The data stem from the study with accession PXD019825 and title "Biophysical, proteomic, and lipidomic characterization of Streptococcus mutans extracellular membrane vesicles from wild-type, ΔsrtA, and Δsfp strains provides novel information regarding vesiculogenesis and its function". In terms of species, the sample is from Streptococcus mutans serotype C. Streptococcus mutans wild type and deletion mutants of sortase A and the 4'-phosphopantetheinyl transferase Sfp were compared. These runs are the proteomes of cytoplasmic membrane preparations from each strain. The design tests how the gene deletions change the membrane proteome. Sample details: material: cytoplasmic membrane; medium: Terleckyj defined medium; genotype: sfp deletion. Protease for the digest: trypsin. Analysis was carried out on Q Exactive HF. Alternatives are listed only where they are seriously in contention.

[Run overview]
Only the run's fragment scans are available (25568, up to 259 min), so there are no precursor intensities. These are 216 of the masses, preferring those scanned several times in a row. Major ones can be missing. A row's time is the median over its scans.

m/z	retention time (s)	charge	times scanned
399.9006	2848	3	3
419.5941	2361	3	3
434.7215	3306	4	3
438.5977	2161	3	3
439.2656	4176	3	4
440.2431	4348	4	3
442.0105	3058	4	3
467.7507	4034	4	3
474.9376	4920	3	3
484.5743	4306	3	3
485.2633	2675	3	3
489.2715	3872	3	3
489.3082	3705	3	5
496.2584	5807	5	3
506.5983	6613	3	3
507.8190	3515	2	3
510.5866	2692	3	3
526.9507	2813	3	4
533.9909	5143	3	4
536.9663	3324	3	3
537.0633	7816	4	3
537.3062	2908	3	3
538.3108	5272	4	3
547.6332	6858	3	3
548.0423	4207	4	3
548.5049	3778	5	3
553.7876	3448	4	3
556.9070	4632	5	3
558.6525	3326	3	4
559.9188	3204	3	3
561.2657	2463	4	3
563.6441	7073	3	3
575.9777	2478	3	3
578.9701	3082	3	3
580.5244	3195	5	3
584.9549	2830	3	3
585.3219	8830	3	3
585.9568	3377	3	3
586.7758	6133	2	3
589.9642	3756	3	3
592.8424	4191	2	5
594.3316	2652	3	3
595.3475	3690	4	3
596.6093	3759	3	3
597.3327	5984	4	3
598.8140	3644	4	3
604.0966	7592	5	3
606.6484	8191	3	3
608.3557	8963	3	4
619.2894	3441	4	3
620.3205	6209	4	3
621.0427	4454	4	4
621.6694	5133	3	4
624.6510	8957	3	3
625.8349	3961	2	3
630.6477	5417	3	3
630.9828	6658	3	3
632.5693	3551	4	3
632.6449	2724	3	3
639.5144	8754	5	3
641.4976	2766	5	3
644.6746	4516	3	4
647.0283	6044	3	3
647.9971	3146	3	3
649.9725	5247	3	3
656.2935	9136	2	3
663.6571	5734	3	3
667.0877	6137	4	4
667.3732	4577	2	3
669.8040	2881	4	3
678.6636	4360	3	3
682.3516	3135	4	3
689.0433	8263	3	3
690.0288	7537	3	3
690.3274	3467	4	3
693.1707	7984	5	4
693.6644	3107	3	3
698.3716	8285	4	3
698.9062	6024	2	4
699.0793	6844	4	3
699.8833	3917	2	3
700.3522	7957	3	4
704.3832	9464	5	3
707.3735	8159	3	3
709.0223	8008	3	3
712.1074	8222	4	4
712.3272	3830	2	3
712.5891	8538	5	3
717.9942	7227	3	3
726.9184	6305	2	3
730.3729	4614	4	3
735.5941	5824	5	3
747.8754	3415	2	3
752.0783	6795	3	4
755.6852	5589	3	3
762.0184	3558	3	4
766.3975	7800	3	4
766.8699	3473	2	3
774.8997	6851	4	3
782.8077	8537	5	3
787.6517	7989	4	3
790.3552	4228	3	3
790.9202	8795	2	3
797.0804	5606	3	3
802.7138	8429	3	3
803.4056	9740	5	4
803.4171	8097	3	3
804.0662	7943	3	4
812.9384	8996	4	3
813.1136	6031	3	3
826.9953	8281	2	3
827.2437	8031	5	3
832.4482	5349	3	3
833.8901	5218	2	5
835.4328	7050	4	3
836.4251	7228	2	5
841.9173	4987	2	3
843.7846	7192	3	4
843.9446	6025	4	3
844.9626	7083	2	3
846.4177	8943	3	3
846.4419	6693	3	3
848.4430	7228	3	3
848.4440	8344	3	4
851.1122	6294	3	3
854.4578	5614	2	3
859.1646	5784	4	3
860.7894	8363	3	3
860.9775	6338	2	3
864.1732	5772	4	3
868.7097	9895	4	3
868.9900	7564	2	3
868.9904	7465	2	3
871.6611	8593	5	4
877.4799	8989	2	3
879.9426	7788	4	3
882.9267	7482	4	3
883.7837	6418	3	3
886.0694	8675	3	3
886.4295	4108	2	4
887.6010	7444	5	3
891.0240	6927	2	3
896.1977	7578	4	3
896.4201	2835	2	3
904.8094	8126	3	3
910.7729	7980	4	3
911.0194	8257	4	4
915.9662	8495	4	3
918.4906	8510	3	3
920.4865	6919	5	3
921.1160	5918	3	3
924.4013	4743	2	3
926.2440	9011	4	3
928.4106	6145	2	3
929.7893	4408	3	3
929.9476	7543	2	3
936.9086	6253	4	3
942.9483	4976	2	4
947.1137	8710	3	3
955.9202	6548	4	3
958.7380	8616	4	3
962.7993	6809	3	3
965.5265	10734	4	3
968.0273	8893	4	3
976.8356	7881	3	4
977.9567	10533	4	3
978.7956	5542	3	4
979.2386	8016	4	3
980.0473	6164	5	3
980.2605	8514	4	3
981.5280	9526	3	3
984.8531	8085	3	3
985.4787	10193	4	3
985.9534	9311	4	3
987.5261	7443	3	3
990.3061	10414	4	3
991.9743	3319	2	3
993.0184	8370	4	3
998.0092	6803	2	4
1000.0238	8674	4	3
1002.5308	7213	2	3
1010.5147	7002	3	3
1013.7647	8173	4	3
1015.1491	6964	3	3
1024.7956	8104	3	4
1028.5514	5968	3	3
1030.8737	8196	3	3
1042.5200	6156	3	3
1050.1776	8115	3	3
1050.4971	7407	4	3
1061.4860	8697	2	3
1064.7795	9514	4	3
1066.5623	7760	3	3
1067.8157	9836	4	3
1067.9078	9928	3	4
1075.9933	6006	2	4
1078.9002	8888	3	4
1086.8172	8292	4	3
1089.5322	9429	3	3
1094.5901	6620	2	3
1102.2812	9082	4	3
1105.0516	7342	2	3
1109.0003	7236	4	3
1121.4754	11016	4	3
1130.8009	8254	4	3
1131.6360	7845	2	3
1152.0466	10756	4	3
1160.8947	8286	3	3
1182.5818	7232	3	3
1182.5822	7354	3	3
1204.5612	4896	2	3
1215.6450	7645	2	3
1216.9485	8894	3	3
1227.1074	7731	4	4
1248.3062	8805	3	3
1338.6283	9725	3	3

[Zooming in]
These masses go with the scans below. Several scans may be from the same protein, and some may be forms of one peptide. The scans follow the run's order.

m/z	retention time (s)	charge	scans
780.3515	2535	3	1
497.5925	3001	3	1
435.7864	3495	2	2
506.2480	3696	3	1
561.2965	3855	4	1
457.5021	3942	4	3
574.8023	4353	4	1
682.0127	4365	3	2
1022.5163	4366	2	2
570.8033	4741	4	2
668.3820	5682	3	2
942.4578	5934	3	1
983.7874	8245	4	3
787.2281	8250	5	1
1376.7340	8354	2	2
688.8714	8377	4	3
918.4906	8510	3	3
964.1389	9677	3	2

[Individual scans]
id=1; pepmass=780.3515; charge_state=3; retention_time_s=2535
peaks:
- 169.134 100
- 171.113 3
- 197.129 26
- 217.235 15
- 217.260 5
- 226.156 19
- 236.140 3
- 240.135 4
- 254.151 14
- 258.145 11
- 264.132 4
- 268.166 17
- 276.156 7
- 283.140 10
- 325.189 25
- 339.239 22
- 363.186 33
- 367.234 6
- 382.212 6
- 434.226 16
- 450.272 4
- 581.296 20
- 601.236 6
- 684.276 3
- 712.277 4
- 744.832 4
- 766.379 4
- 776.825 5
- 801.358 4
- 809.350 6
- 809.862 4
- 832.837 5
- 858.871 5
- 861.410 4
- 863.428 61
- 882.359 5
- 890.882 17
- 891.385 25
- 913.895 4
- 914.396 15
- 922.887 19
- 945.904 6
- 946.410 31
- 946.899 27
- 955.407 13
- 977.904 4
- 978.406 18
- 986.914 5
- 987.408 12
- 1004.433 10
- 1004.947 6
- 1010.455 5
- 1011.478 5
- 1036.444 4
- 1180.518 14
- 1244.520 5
Marked peaks:
mz,ion
276.156,y2+
363.186,y3+
434.226,y4+
581.296,y5+
766.379,y7+
863.428,y8+
1010.455,y9+
1244.520,y11+
776.825,y14++
922.887,y16++
986.914,y17++
1036.444,y18++
171.113,b2+
268.166,b3+
367.234,b4+
258.145,y2-H2O+
744.832,y14-CH4SO++
832.837,y15-NH3++
890.882,y16-CH4SO++
913.895,y16-H2O++
977.904,y17-H2O++
978.406,y17-NH3++
339.239,a4+
254.151,internal-GPV
283.140,internal-PGQ
325.189,internal-PVQ
382.212,internal-GPVQ
891.385,y16-CH4SO++ isotope
Sequence: LGPVQYEGNHSM(ox)M(ox)PGQFASEK
Confidence: 99%
Protein: ATP-dependent zinc metalloprotease FtsH (ftsH, Q8DWM7)

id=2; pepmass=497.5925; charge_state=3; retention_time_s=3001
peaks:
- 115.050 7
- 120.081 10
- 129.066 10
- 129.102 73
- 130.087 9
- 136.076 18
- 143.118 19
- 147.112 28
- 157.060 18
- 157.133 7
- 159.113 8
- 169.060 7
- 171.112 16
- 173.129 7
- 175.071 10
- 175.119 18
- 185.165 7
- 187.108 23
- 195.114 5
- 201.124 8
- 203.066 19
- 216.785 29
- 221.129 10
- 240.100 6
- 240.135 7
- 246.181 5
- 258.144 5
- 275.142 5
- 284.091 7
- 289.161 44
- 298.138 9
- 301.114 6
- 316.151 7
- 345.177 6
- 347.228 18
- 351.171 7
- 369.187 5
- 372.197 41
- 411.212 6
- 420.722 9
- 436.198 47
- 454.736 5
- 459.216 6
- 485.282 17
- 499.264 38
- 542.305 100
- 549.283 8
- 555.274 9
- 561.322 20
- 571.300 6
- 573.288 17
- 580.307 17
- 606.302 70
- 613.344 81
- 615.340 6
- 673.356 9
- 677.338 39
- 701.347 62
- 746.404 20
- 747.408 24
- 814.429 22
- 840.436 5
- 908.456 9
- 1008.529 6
Marked peaks:
mz,ion
175.119,y1+
289.161,y3+
436.198,y4+
549.283,y5+
275.142,y5++
606.302,y6+
677.338,y7+
203.066,b2+
316.151,b3+
573.288,b5+
701.347,b6+
351.171,b6++
814.429,b7+
372.197,y4-CH4SO+
485.282,y5-CH4SO+
542.305,y6-CH4SO+
613.344,y7-CH4SO+
298.138,b3-H2O+
555.274,b5-H2O+
175.071,a2+
673.356,a6+
Sequence: SDLKEQLAGLM(ox)GGR
Confidence: 99%
Protein: ATP-dependent zinc metalloprotease FtsH (ftsH, Q8DWM7)
Probable second peptide in the scan: RVENPKDVLSVGQDVTVK (4+), giving y1+ 147.112, y2+ 246.181, y3+ 347.228, b4+ 499.264, y5+ 561.322, y7+ 746.404

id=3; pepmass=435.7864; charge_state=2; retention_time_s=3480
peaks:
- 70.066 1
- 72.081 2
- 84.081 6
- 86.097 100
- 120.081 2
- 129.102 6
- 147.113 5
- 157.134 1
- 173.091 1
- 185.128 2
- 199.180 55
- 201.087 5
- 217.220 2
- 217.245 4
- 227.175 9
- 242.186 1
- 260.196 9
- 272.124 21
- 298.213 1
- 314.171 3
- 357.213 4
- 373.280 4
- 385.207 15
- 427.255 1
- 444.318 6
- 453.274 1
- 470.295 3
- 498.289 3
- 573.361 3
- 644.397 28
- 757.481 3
Marked peaks:
mz,ion
147.113,y1+
260.196,y2+
373.280,y3+
444.318,y4+
573.361,y5+
644.397,y6+
757.481,y7+
227.175,b2+
298.213,b3+
427.255,b4+
498.289,b5+
129.102,y1-H2O+
242.186,y2-H2O+
199.180,a2+
470.295,a5+
157.134,internal-IA-CO
173.091,internal-AE-CO
185.128,internal-IA
201.087,internal-AE
272.124,internal-AEA
314.171,internal-IAE
385.207,internal-IAEA
84.081,imm. K-NH3
86.097,imm. L/I
Sequence: LIAEALLK
Confidence: 99%
Protein: ATP-dependent zinc metalloprotease FtsH (ftsH, Q8DWM7)

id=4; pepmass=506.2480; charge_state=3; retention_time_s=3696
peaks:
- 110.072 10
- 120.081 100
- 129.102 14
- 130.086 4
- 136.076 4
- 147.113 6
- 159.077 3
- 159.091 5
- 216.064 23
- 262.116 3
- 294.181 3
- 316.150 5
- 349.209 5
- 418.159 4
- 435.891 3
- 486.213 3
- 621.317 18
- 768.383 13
Marked peaks:
mz,ion
147.113,y1+
349.209,y3+
621.317,y6+
768.383,y7+
418.159,b4+
129.102,y1-H2O+
130.086,y1-NH3+
159.077,internal-GT
316.150,internal-SDL
120.081,imm. F
Sequence: TNSDLAFFNGTTTK
Confidence: 90%
Protein: ATP-dependent zinc metalloprotease FtsH (ftsH, Q8DWM7)

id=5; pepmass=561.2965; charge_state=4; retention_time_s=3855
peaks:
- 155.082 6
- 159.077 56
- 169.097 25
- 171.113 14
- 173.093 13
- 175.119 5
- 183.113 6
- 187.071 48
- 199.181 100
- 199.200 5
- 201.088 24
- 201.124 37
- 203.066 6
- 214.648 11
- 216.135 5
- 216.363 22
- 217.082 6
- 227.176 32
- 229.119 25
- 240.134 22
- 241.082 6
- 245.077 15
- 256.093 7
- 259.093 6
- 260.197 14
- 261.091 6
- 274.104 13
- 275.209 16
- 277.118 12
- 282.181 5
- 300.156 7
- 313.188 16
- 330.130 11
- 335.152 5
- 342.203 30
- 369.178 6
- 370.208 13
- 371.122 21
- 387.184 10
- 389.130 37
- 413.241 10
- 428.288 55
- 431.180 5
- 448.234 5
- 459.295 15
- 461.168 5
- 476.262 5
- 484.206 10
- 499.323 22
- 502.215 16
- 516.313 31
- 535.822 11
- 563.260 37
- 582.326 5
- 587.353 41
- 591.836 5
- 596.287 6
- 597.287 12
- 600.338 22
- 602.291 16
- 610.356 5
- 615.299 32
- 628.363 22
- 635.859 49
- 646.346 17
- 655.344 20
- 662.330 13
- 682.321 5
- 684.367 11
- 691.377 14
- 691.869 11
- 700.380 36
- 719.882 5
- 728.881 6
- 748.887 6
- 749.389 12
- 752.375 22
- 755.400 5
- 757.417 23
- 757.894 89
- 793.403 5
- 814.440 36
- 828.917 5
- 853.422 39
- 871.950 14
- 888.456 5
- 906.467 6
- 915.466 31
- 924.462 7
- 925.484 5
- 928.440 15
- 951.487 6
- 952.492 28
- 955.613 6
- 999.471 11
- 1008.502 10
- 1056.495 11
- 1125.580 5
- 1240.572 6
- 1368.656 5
Marked peaks:
mz,ion
275.209,y2+
459.295,y4+
516.313,y5+
587.353,y6+
955.613,y9+
535.822,y10++
600.338,y11++
635.859,y12++
700.380,y13++
757.894,y14++
814.440,y15++
871.950,y16++
915.466,y17++
1008.502,y19++
227.176,b2+
342.203,b3+
413.241,b4+
615.299,b6+
591.836,y11-NH3++
691.377,y13-H2O++
691.869,y13-NH3++
748.887,y14-H2O++
749.389,y14-NH3++
906.467,y17-H2O++
597.287,b6-H2O+
199.181,a2+
256.093,internal-DAS-H2O
274.104,internal-DAS
300.156,internal-IDA
313.188,internal-PSK
330.130,internal-EAE
370.208,internal-GPSK
389.130,internal-DASD
431.180,internal-SDID
Sequence: IIDASDIDEAEDRVIAGPSKK
Confidence: 99%
Protein: ATP-dependent zinc metalloprotease FtsH (ftsH, Q8DWM7)
Probable second peptide in the scan: EKKPAAHVFTAEFEAEEMEEAPAIK (5+), giving y2+ 260.197, y4+ 428.288, y5+ 499.323, y6+ 628.363, y8+ 888.456

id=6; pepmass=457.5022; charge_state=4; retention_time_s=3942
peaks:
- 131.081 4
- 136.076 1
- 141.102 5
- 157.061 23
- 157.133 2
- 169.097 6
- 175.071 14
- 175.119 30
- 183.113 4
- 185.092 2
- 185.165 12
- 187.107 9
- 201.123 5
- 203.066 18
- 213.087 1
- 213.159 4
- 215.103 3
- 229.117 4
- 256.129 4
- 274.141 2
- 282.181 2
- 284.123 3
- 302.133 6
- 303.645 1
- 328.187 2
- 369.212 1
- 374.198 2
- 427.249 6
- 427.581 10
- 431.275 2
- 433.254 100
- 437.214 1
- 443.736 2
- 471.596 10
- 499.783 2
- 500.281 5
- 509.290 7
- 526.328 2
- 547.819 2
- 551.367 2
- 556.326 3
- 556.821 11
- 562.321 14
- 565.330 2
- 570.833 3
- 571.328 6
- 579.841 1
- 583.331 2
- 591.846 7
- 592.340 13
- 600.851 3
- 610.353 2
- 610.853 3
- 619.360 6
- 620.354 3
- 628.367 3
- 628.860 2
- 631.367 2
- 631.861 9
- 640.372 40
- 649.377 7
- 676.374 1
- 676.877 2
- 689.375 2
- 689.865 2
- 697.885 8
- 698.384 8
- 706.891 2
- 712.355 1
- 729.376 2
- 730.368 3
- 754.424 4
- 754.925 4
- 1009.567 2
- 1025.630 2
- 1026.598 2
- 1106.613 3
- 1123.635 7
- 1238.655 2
Marked peaks:
mz,ion
175.119,y1+
437.214,y3+
374.198,y6++
565.330,y9++
600.851,y10++
649.377,y11++
433.254,y11+++
706.891,y12++
471.596,y12+++
509.290,y13+++
203.066,b2+
302.133,b3+
729.376,y6-H2O+
730.368,y6-NH3+
443.736,y7-NH3++
499.783,y8-H2O++
500.281,y8-NH3++
556.326,y9-H2O++
556.821,y9-NH3++
591.846,y10-H2O++
592.340,y10-NH3++
640.372,y11-H2O++
697.885,y12-H2O++
698.384,y12-NH3++
754.424,y13-H2O++
754.925,y13-NH3++
284.123,b3-H2O+
175.071,a2+
274.141,a3+
141.102,internal-PA-CO
169.097,internal-PA
185.092,internal-DP-CO
185.165,internal-VL-CO
187.107,internal-DV-CO
201.123,internal-LD-CO
213.087,internal-DP
213.159,internal-VL
215.103,internal-DV
229.117,internal-LD
282.181,internal-PAL
328.187,internal-DVL
551.367,internal-PALLR
Sequence: SDVLDPALLRPGRFDR
Confidence: 99%
Protein: ATP-dependent zinc metalloprotease FtsH (ftsH, Q8DWM7)

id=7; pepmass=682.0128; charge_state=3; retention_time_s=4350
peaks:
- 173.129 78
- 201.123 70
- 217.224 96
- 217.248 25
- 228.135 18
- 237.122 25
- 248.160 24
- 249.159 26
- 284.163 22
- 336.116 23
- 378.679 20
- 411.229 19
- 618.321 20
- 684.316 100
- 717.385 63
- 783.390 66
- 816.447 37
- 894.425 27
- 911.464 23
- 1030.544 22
Marked peaks:
mz,ion
248.160,y2+
411.229,y3+
684.316,y6+
783.390,y7+
911.464,y8+
201.123,b2+
894.425,y8-NH3+
284.163,b3-H2O+
173.129,a2+
228.135,internal-VQ
336.116,internal-GDY
Sequence: SITYQPSGSIVQVTGDYTK
Confidence: 90%
Protein: ATP-dependent zinc metalloprotease FtsH (ftsH, Q8DWM7)

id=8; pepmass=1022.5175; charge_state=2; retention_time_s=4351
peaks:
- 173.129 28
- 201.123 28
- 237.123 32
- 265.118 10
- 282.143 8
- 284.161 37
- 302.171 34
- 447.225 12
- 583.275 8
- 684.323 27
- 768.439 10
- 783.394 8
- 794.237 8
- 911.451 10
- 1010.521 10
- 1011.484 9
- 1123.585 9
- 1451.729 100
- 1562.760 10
The same neutral mass as scan 7, at another charge and at about the same time. Recurring here: scan 7's b2+, y6+, y7+ and y8+.
Marked peaks:
mz,ion
583.275,y5+
684.323,y6+
783.394,y7+
911.451,y8+
1010.521,y9+
1123.585,y10+
1451.729,y14+
201.123,b2+
302.171,b3+
1562.760,y15-NH3+
284.161,b3-H2O+
447.225,b4-H2O+
173.129,a2+
237.123,internal-TY-CO
265.118,internal-TY
Sequence: SITYQPSGSIVQVTGDYTK
Confidence: 99%
Protein: ATP-dependent zinc metalloprotease FtsH (ftsH, Q8DWM7)

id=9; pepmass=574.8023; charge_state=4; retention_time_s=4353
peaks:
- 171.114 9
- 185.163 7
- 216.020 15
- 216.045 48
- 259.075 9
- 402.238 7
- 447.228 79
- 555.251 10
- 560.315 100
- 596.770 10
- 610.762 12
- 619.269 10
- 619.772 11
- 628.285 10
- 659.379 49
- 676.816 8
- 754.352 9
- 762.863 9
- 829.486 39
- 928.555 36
Marked peaks:
mz,ion
447.228,y4+
560.315,y5+
659.379,y6+
829.486,y8+
928.555,y9+
628.285,b11++
762.863,b14++
259.075,b2-NH3+
619.269,b11-H2O++
619.772,b11-NH3++
754.352,b14-NH3++
171.114,internal-GL
Sequence: QM(ox)IAYHEAGHTIVGLVLSNAR
Confidence: 90%
Protein: ATP-dependent zinc metalloprotease FtsH (ftsH, Q8DWM7)

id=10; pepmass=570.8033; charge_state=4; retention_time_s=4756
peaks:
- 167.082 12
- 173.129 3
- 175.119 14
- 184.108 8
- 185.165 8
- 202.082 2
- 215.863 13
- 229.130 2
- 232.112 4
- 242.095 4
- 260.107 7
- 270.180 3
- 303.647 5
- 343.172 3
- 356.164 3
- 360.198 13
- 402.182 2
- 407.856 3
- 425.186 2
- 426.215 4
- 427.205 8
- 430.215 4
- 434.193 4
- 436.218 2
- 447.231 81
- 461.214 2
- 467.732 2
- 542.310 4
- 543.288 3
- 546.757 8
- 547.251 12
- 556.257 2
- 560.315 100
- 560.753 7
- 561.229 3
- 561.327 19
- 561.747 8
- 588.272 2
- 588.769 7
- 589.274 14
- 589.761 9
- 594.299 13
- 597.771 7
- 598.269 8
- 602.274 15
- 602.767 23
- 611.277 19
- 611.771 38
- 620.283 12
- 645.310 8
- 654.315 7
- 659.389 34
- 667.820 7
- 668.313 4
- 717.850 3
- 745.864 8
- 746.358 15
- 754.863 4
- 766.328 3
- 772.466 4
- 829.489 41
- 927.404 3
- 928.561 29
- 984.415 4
Against scan 9, the neutral mass is about 16.00 Da lighter. Recurring here: scan 9's y4+, y5+, y6+, y8+ and y9+. Moved by the same mass, divided by the ion's charge: scan 9's b11++ to 620.283, b14++ to 754.863.
Marked peaks:
mz,ion
175.119,y1+
360.198,y3+
447.231,y4+
560.315,y5+
659.389,y6+
772.466,y7+
829.489,y8+
928.561,y9+
260.107,b2+
620.283,b11++
754.863,b14++
229.130,y2-NH3+
343.172,y3-NH3+
542.310,y5-H2O+
543.288,y5-NH3+
242.095,b2-H2O+
356.164,b3-NH3+
426.215,b4-H2O+
427.205,b4-NH3+
589.274,b5-H2O+
927.404,b8-NH3+
984.415,b9-NH3+
560.753,b10-H2O++
611.277,b11-H2O++
611.771,b11-NH3++
667.820,b12-H2O++
668.313,b12-NH3++
717.850,b13-NH3++
745.864,b14-H2O++
746.358,b14-NH3++
232.112,a2+
202.082,internal-SN
270.180,internal-IVG
Sequence: QMIAYHEAGHTIVGLVLSNAR
Confidence: 99%
Protein: ATP-dependent zinc metalloprotease FtsH (ftsH, Q8DWM7)

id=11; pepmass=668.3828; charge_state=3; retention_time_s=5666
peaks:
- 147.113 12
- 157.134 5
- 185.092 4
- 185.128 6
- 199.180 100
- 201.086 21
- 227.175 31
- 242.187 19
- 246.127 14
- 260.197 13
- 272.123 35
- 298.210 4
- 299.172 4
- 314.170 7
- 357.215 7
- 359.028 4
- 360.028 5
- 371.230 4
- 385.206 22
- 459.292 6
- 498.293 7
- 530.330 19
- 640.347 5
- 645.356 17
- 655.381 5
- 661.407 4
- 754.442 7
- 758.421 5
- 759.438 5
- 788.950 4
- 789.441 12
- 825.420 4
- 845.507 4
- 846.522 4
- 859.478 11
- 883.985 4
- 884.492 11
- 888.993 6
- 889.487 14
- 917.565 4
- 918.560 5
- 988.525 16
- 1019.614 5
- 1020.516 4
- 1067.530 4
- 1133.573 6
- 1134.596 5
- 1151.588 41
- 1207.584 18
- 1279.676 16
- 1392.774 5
Relative to scan 3, this peptide measures about 1132.57 Da heavier. The peaks in common include that scan's b2+, b3+, b5+, y1+ and y2+.
Marked peaks:
mz,ion
147.113,y1+
260.197,y2+
459.292,y4+
530.330,y5+
645.356,y6+
859.478,y8+
988.525,y9+
1151.588,y10+
1279.676,y11+
640.347,y11++
1392.774,y12+
788.950,y14++
888.993,y16++
227.175,b2+
298.210,b3+
498.293,b5+
242.187,y2-H2O+
371.230,y3-NH3+
1133.573,y10-H2O+
199.180,a2+
157.134,internal-IA-CO
185.128,internal-IA
201.086,internal-AE
272.123,internal-AEA
314.170,internal-IAE
385.206,internal-IAEA
Sequence: LIAEALLKYETLDAAQIK
Confidence: 99%
Protein: ATP-dependent zinc metalloprotease FtsH (ftsH, Q8DWM7)

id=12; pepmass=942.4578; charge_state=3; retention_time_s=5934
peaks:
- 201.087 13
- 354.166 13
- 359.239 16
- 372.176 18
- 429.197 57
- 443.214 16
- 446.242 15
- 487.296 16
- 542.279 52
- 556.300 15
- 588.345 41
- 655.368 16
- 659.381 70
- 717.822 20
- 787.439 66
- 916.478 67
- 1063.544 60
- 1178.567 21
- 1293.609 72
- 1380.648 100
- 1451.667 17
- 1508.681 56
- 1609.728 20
Marked peaks:
mz,ion
359.239,y3+
487.296,y4+
588.345,y5+
659.381,y6+
787.439,y7+
1063.544,y9+
1178.567,y10+
1293.609,y11+
1380.648,y12+
1451.667,y13+
1508.681,y14+
1609.728,y15+
429.197,b4+
542.279,b5+
655.368,b6+
916.478,b8+
717.822,y13-NH3++
201.087,internal-AE
354.166,internal-EEI-H2O
372.176,internal-EEI
443.214,internal-AEEI
Sequence: VAEEIIFNAQTTGASN(deam)DFEQATQLAR
Confidence: 99%
Protein: ATP-dependent zinc metalloprotease FtsH (ftsH, Q8DWM7)

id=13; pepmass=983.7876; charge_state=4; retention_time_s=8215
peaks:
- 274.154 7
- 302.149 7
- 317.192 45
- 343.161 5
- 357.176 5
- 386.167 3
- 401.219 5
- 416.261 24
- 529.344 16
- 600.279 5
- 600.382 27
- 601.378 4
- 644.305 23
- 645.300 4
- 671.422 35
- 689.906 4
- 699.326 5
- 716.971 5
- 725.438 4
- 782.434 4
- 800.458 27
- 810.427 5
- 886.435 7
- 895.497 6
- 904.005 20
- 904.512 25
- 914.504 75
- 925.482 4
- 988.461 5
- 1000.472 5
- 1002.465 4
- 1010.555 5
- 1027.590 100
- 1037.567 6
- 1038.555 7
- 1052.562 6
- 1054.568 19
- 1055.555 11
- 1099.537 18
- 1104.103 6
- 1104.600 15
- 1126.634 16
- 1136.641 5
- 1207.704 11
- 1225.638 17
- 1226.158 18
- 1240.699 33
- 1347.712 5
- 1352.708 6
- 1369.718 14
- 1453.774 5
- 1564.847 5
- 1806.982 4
Marked peaks:
mz,ion
317.192,y3+
416.261,y4+
529.344,y5+
600.382,y6+
671.422,y7+
800.458,y8+
914.504,y9+
1027.590,y10+
1240.699,y12+
1369.718,y13+
1052.562,b10+
689.906,b13++
725.438,b14++
1806.982,b17+
904.005,b17++
1054.568,b20++
1104.103,b21++
1225.638,b24++
1010.555,y10-NH3+
1352.708,y13-NH3+
895.497,b17-NH3++
302.149,internal-PGF
343.161,internal-ENV
357.176,internal-LEN
386.167,internal-NEAA
401.219,internal-PGFV
904.512,b17++ isotope
Sequence: NKPLASDVNLKVVAQQTPGFVGADLENVLNEAALVAAR
Confidence: 90%
Protein: ATP-dependent zinc metalloprotease FtsH (ftsH, Q8DWM7)

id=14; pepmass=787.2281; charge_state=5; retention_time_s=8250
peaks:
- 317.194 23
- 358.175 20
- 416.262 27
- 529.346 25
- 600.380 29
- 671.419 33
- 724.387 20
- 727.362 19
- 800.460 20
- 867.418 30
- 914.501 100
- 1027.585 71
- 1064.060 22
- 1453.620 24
The same neutral mass as scan 13, in a different charge state. The peaks in common include scan 13's y3+, y4+, y5+, y6+, y7+, y8+, y9+ and y10+.
Marked peaks:
mz,ion
317.194,y3+
416.262,y4+
529.346,y5+
600.380,y6+
671.419,y7+
800.460,y8+
914.501,y9+
1027.585,y10+
Sequence: NKPLASDVNLKVVAQQTPGFVGADLENVLNEAALVAAR
Confidence: 60%
Protein: ATP-dependent zinc metalloprotease FtsH (ftsH, Q8DWM7), if the peptide is right

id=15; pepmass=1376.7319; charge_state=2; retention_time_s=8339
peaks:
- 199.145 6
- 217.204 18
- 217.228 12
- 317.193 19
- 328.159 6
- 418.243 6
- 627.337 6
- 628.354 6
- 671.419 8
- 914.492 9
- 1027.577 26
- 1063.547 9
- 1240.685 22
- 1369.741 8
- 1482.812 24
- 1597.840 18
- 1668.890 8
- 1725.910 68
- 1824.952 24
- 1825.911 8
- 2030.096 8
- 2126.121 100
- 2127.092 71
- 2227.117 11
Relative to scan 13, the neutral mass is about 1179.67 Da lighter. Recurring here: that scan's y3+, y7+, y9+, y12+ and y13+.
Marked peaks:
mz,ion
317.193,y3+
671.419,y7+
914.492,y9+
1240.685,y12+
1369.741,y13+
1482.812,y14+
1597.840,y15+
1668.890,y16+
1824.952,y18+
2126.121,y21+
1063.547,y21++
199.145,b2+
627.337,b6+
1027.577,b10+
1725.910,b17+
328.159,internal-AQQ
Sequence: VVAQQTPGFVGADLENVLNEAALVAAR
Confidence: 99%
Protein: ATP-dependent zinc metalloprotease FtsH (ftsH, Q8DWM7)

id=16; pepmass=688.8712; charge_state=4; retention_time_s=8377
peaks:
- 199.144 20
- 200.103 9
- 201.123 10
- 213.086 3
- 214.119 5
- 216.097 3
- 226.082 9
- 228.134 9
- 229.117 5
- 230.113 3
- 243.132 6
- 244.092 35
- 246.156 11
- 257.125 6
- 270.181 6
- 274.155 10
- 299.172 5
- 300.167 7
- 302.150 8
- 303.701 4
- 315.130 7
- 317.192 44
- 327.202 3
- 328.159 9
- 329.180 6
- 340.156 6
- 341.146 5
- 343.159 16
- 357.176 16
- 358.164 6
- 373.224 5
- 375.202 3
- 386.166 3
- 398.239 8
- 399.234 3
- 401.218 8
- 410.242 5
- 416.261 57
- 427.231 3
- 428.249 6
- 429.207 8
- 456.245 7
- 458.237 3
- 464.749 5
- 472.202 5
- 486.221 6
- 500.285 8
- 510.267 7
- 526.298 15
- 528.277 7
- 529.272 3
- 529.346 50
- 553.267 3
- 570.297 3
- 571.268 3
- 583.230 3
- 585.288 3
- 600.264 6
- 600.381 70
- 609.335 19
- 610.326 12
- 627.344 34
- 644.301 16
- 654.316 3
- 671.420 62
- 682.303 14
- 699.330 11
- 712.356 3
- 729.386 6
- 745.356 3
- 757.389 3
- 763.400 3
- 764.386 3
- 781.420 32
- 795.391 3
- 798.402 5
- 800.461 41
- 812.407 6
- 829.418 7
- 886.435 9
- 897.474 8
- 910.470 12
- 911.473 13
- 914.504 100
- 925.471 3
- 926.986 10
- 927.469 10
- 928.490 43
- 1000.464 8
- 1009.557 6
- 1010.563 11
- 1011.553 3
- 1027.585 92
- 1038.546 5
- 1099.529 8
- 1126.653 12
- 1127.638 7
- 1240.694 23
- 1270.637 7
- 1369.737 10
Same neutral mass as scan 15, in a different charge state. Shared peaks include that scan's b2+, b6+, y3+, y7+, y9+, y12+ and y13+.
Marked peaks:
mz,ion
246.156,y2+
317.192,y3+
416.261,y4+
529.346,y5+
600.381,y6+
671.420,y7+
800.461,y8+
914.504,y9+
1027.585,y10+
1126.653,y11+
1240.694,y12+
1369.737,y13+
199.144,b2+
270.181,b3+
398.239,b4+
526.298,b5+
627.344,b6+
781.420,b8+
928.490,b9+
1270.637,b13+
300.167,y3-NH3+
399.234,y4-NH3+
897.474,y9-NH3+
1010.563,y10-NH3+
609.335,b6-H2O+
610.326,b6-NH3+
763.400,b8-H2O+
764.386,b8-NH3+
910.470,b9-H2O+
200.103,internal-AQ
201.123,internal-DL-CO
214.119,internal-NV
216.097,internal-EN-CO
226.082,internal-EN-H2O
228.134,internal-LN
229.117,internal-DL
230.113,internal-QT
243.132,internal-LE
244.092,internal-EN
257.125,internal-QQ
299.172,internal-VAQ
302.150,internal-PGF
315.130,internal-NEA
327.202,internal-NVL
328.159,internal-AQQ
343.159,internal-ENV
357.176,internal-LEN
375.202,internal-FVGA
386.166,internal-NEAA
401.218,internal-PGFV
427.231,internal-VAQQ
429.207,internal-AQQT
456.245,internal-LENV
458.237,internal-PGFVG
472.202,internal-DLEN
529.272,internal-PGFVGA
911.473,b9-H2O+ isotope
Sequence: VVAQQTPGFVGADLENVLNEAALVAAR
Confidence: 99%
Protein: ATP-dependent zinc metalloprotease FtsH (ftsH, Q8DWM7)

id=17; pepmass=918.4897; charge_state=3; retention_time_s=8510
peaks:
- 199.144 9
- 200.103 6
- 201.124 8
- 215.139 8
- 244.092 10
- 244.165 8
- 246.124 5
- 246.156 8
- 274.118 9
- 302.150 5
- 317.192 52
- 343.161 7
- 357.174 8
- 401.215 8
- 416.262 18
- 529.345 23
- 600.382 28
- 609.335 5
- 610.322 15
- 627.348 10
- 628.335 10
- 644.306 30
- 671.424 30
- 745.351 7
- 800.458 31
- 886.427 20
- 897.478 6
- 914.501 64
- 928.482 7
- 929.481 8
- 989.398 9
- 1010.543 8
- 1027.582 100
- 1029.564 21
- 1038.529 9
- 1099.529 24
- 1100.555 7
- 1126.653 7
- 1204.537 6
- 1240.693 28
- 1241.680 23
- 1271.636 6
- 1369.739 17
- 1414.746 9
Marked peaks:
mz,ion
246.156,y2+
317.192,y3+
416.262,y4+
529.345,y5+
600.382,y6+
671.424,y7+
800.458,y8+
914.501,y9+
1027.582,y10+
1126.653,y11+
1240.693,y12+
1369.739,y13+
199.144,b2+
627.348,b6+
928.482,b9+
897.478,y9-NH3+
609.335,b6-H2O+
610.322,b6-NH3+
1010.543,b10-NH3+
200.103,internal-AQ
244.092,internal-EN
302.150,internal-PGF
343.161,internal-ENV
357.174,internal-LEN
401.215,internal-PGFV
929.481,b9+ isotope
Sequence: VVAQQTPGFVGADLENVLNEAALVAAR via the M+1 peak
Confidence: 75%
Protein: ATP-dependent zinc metalloprotease FtsH (ftsH, Q8DWM7), if the peptide is right

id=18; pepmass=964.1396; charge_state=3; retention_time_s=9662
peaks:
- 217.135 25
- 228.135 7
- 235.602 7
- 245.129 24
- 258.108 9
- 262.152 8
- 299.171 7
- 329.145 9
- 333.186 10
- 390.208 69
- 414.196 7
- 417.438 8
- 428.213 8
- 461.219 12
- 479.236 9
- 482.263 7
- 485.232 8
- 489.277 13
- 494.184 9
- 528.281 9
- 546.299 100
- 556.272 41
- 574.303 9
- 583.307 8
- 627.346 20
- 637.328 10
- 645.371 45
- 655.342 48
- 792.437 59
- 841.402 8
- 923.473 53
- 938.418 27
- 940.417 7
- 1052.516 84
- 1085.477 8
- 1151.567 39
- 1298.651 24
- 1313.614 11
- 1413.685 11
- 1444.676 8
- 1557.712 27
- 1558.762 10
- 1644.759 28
Marked peaks:
mz,ion
262.152,y2+
333.186,y3+
390.208,y4+
489.277,y5+
546.299,y6+
645.371,y7+
792.437,y8+
923.473,y9+
1052.516,y10+
1151.567,y11+
1298.651,y12+
1413.685,y13+
1557.712,y15+
1644.759,y16+
299.171,b4+
428.213,b5+
556.272,b7+
655.342,b8+
245.129,y2-NH3+
528.281,y6-H2O+
627.346,y7-H2O+
637.328,b8-H2O+
228.135,internal-VAG
258.108,internal-AGE
329.145,internal-AGEA
Sequence: AVAGEAGVPFFSISGSDFVEMFVGVGASR
Confidence: 99%
Protein: ATP-dependent zinc metalloprotease FtsH (ftsH, Q8DWM7)

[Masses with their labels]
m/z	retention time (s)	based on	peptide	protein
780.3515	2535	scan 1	LGPVQYEGNHSM(ox)M(ox)PGQFASEK	ftsH
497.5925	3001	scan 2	SDLKEQLAGLM(ox)GGR	ftsH
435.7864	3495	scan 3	LIAEALLK	ftsH
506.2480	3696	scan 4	TNSDLAFFNGTTTK	ftsH
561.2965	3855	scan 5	IIDASDIDEAEDRVIAGPSKK	ftsH
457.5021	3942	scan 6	SDVLDPALLRPGRFDR	ftsH
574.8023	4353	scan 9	QM(ox)IAYHEAGHTIVGLVLSNAR	ftsH
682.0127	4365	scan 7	SITYQPSGSIVQVTGDYTK	ftsH
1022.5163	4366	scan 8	SITYQPSGSIVQVTGDYTK	ftsH
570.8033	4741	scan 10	QMIAYHEAGHTIVGLVLSNAR	ftsH
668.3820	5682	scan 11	LIAEALLKYETLDAAQIK	ftsH
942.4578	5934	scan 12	VAEEIIFNAQTTGASN(deam)DFEQATQLAR	ftsH
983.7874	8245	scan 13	NKPLASDVNLKVVAQQTPGFVGADLENVLNEAALVAAR	ftsH
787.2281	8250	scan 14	NKPLASDVNLKVVAQQTPGFVGADLENVLNEAALVAAR (uncertain)	ftsH, if the peptide is right
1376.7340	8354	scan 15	VVAQQTPGFVGADLENVLNEAALVAAR	ftsH
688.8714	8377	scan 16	VVAQQTPGFVGADLENVLNEAALVAAR	ftsH
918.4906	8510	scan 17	VVAQQTPGFVGADLENVLNEAALVAAR via the M+1 peak (uncertain)	ftsH, if the peptide is right
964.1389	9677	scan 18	AVAGEAGVPFFSISGSDFVEMFVGVGASR	ftsH

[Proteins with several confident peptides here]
- Scans 1, 2, 3, 4, 5, 6, 7, 8, 9, 10, 11, 12, 13, 15, 16 and 18: 13 peptides of ATP-dependent zinc metalloprotease FtsH (ftsH, Q8DWM7). These scans cover residues 57-75, 81-94, 238-266, 334-349, 371-408, 413-433, 443-463, 494-533, 545-565 and 603-620 of its 656 residues. Scans 14 and 17 may belong here too.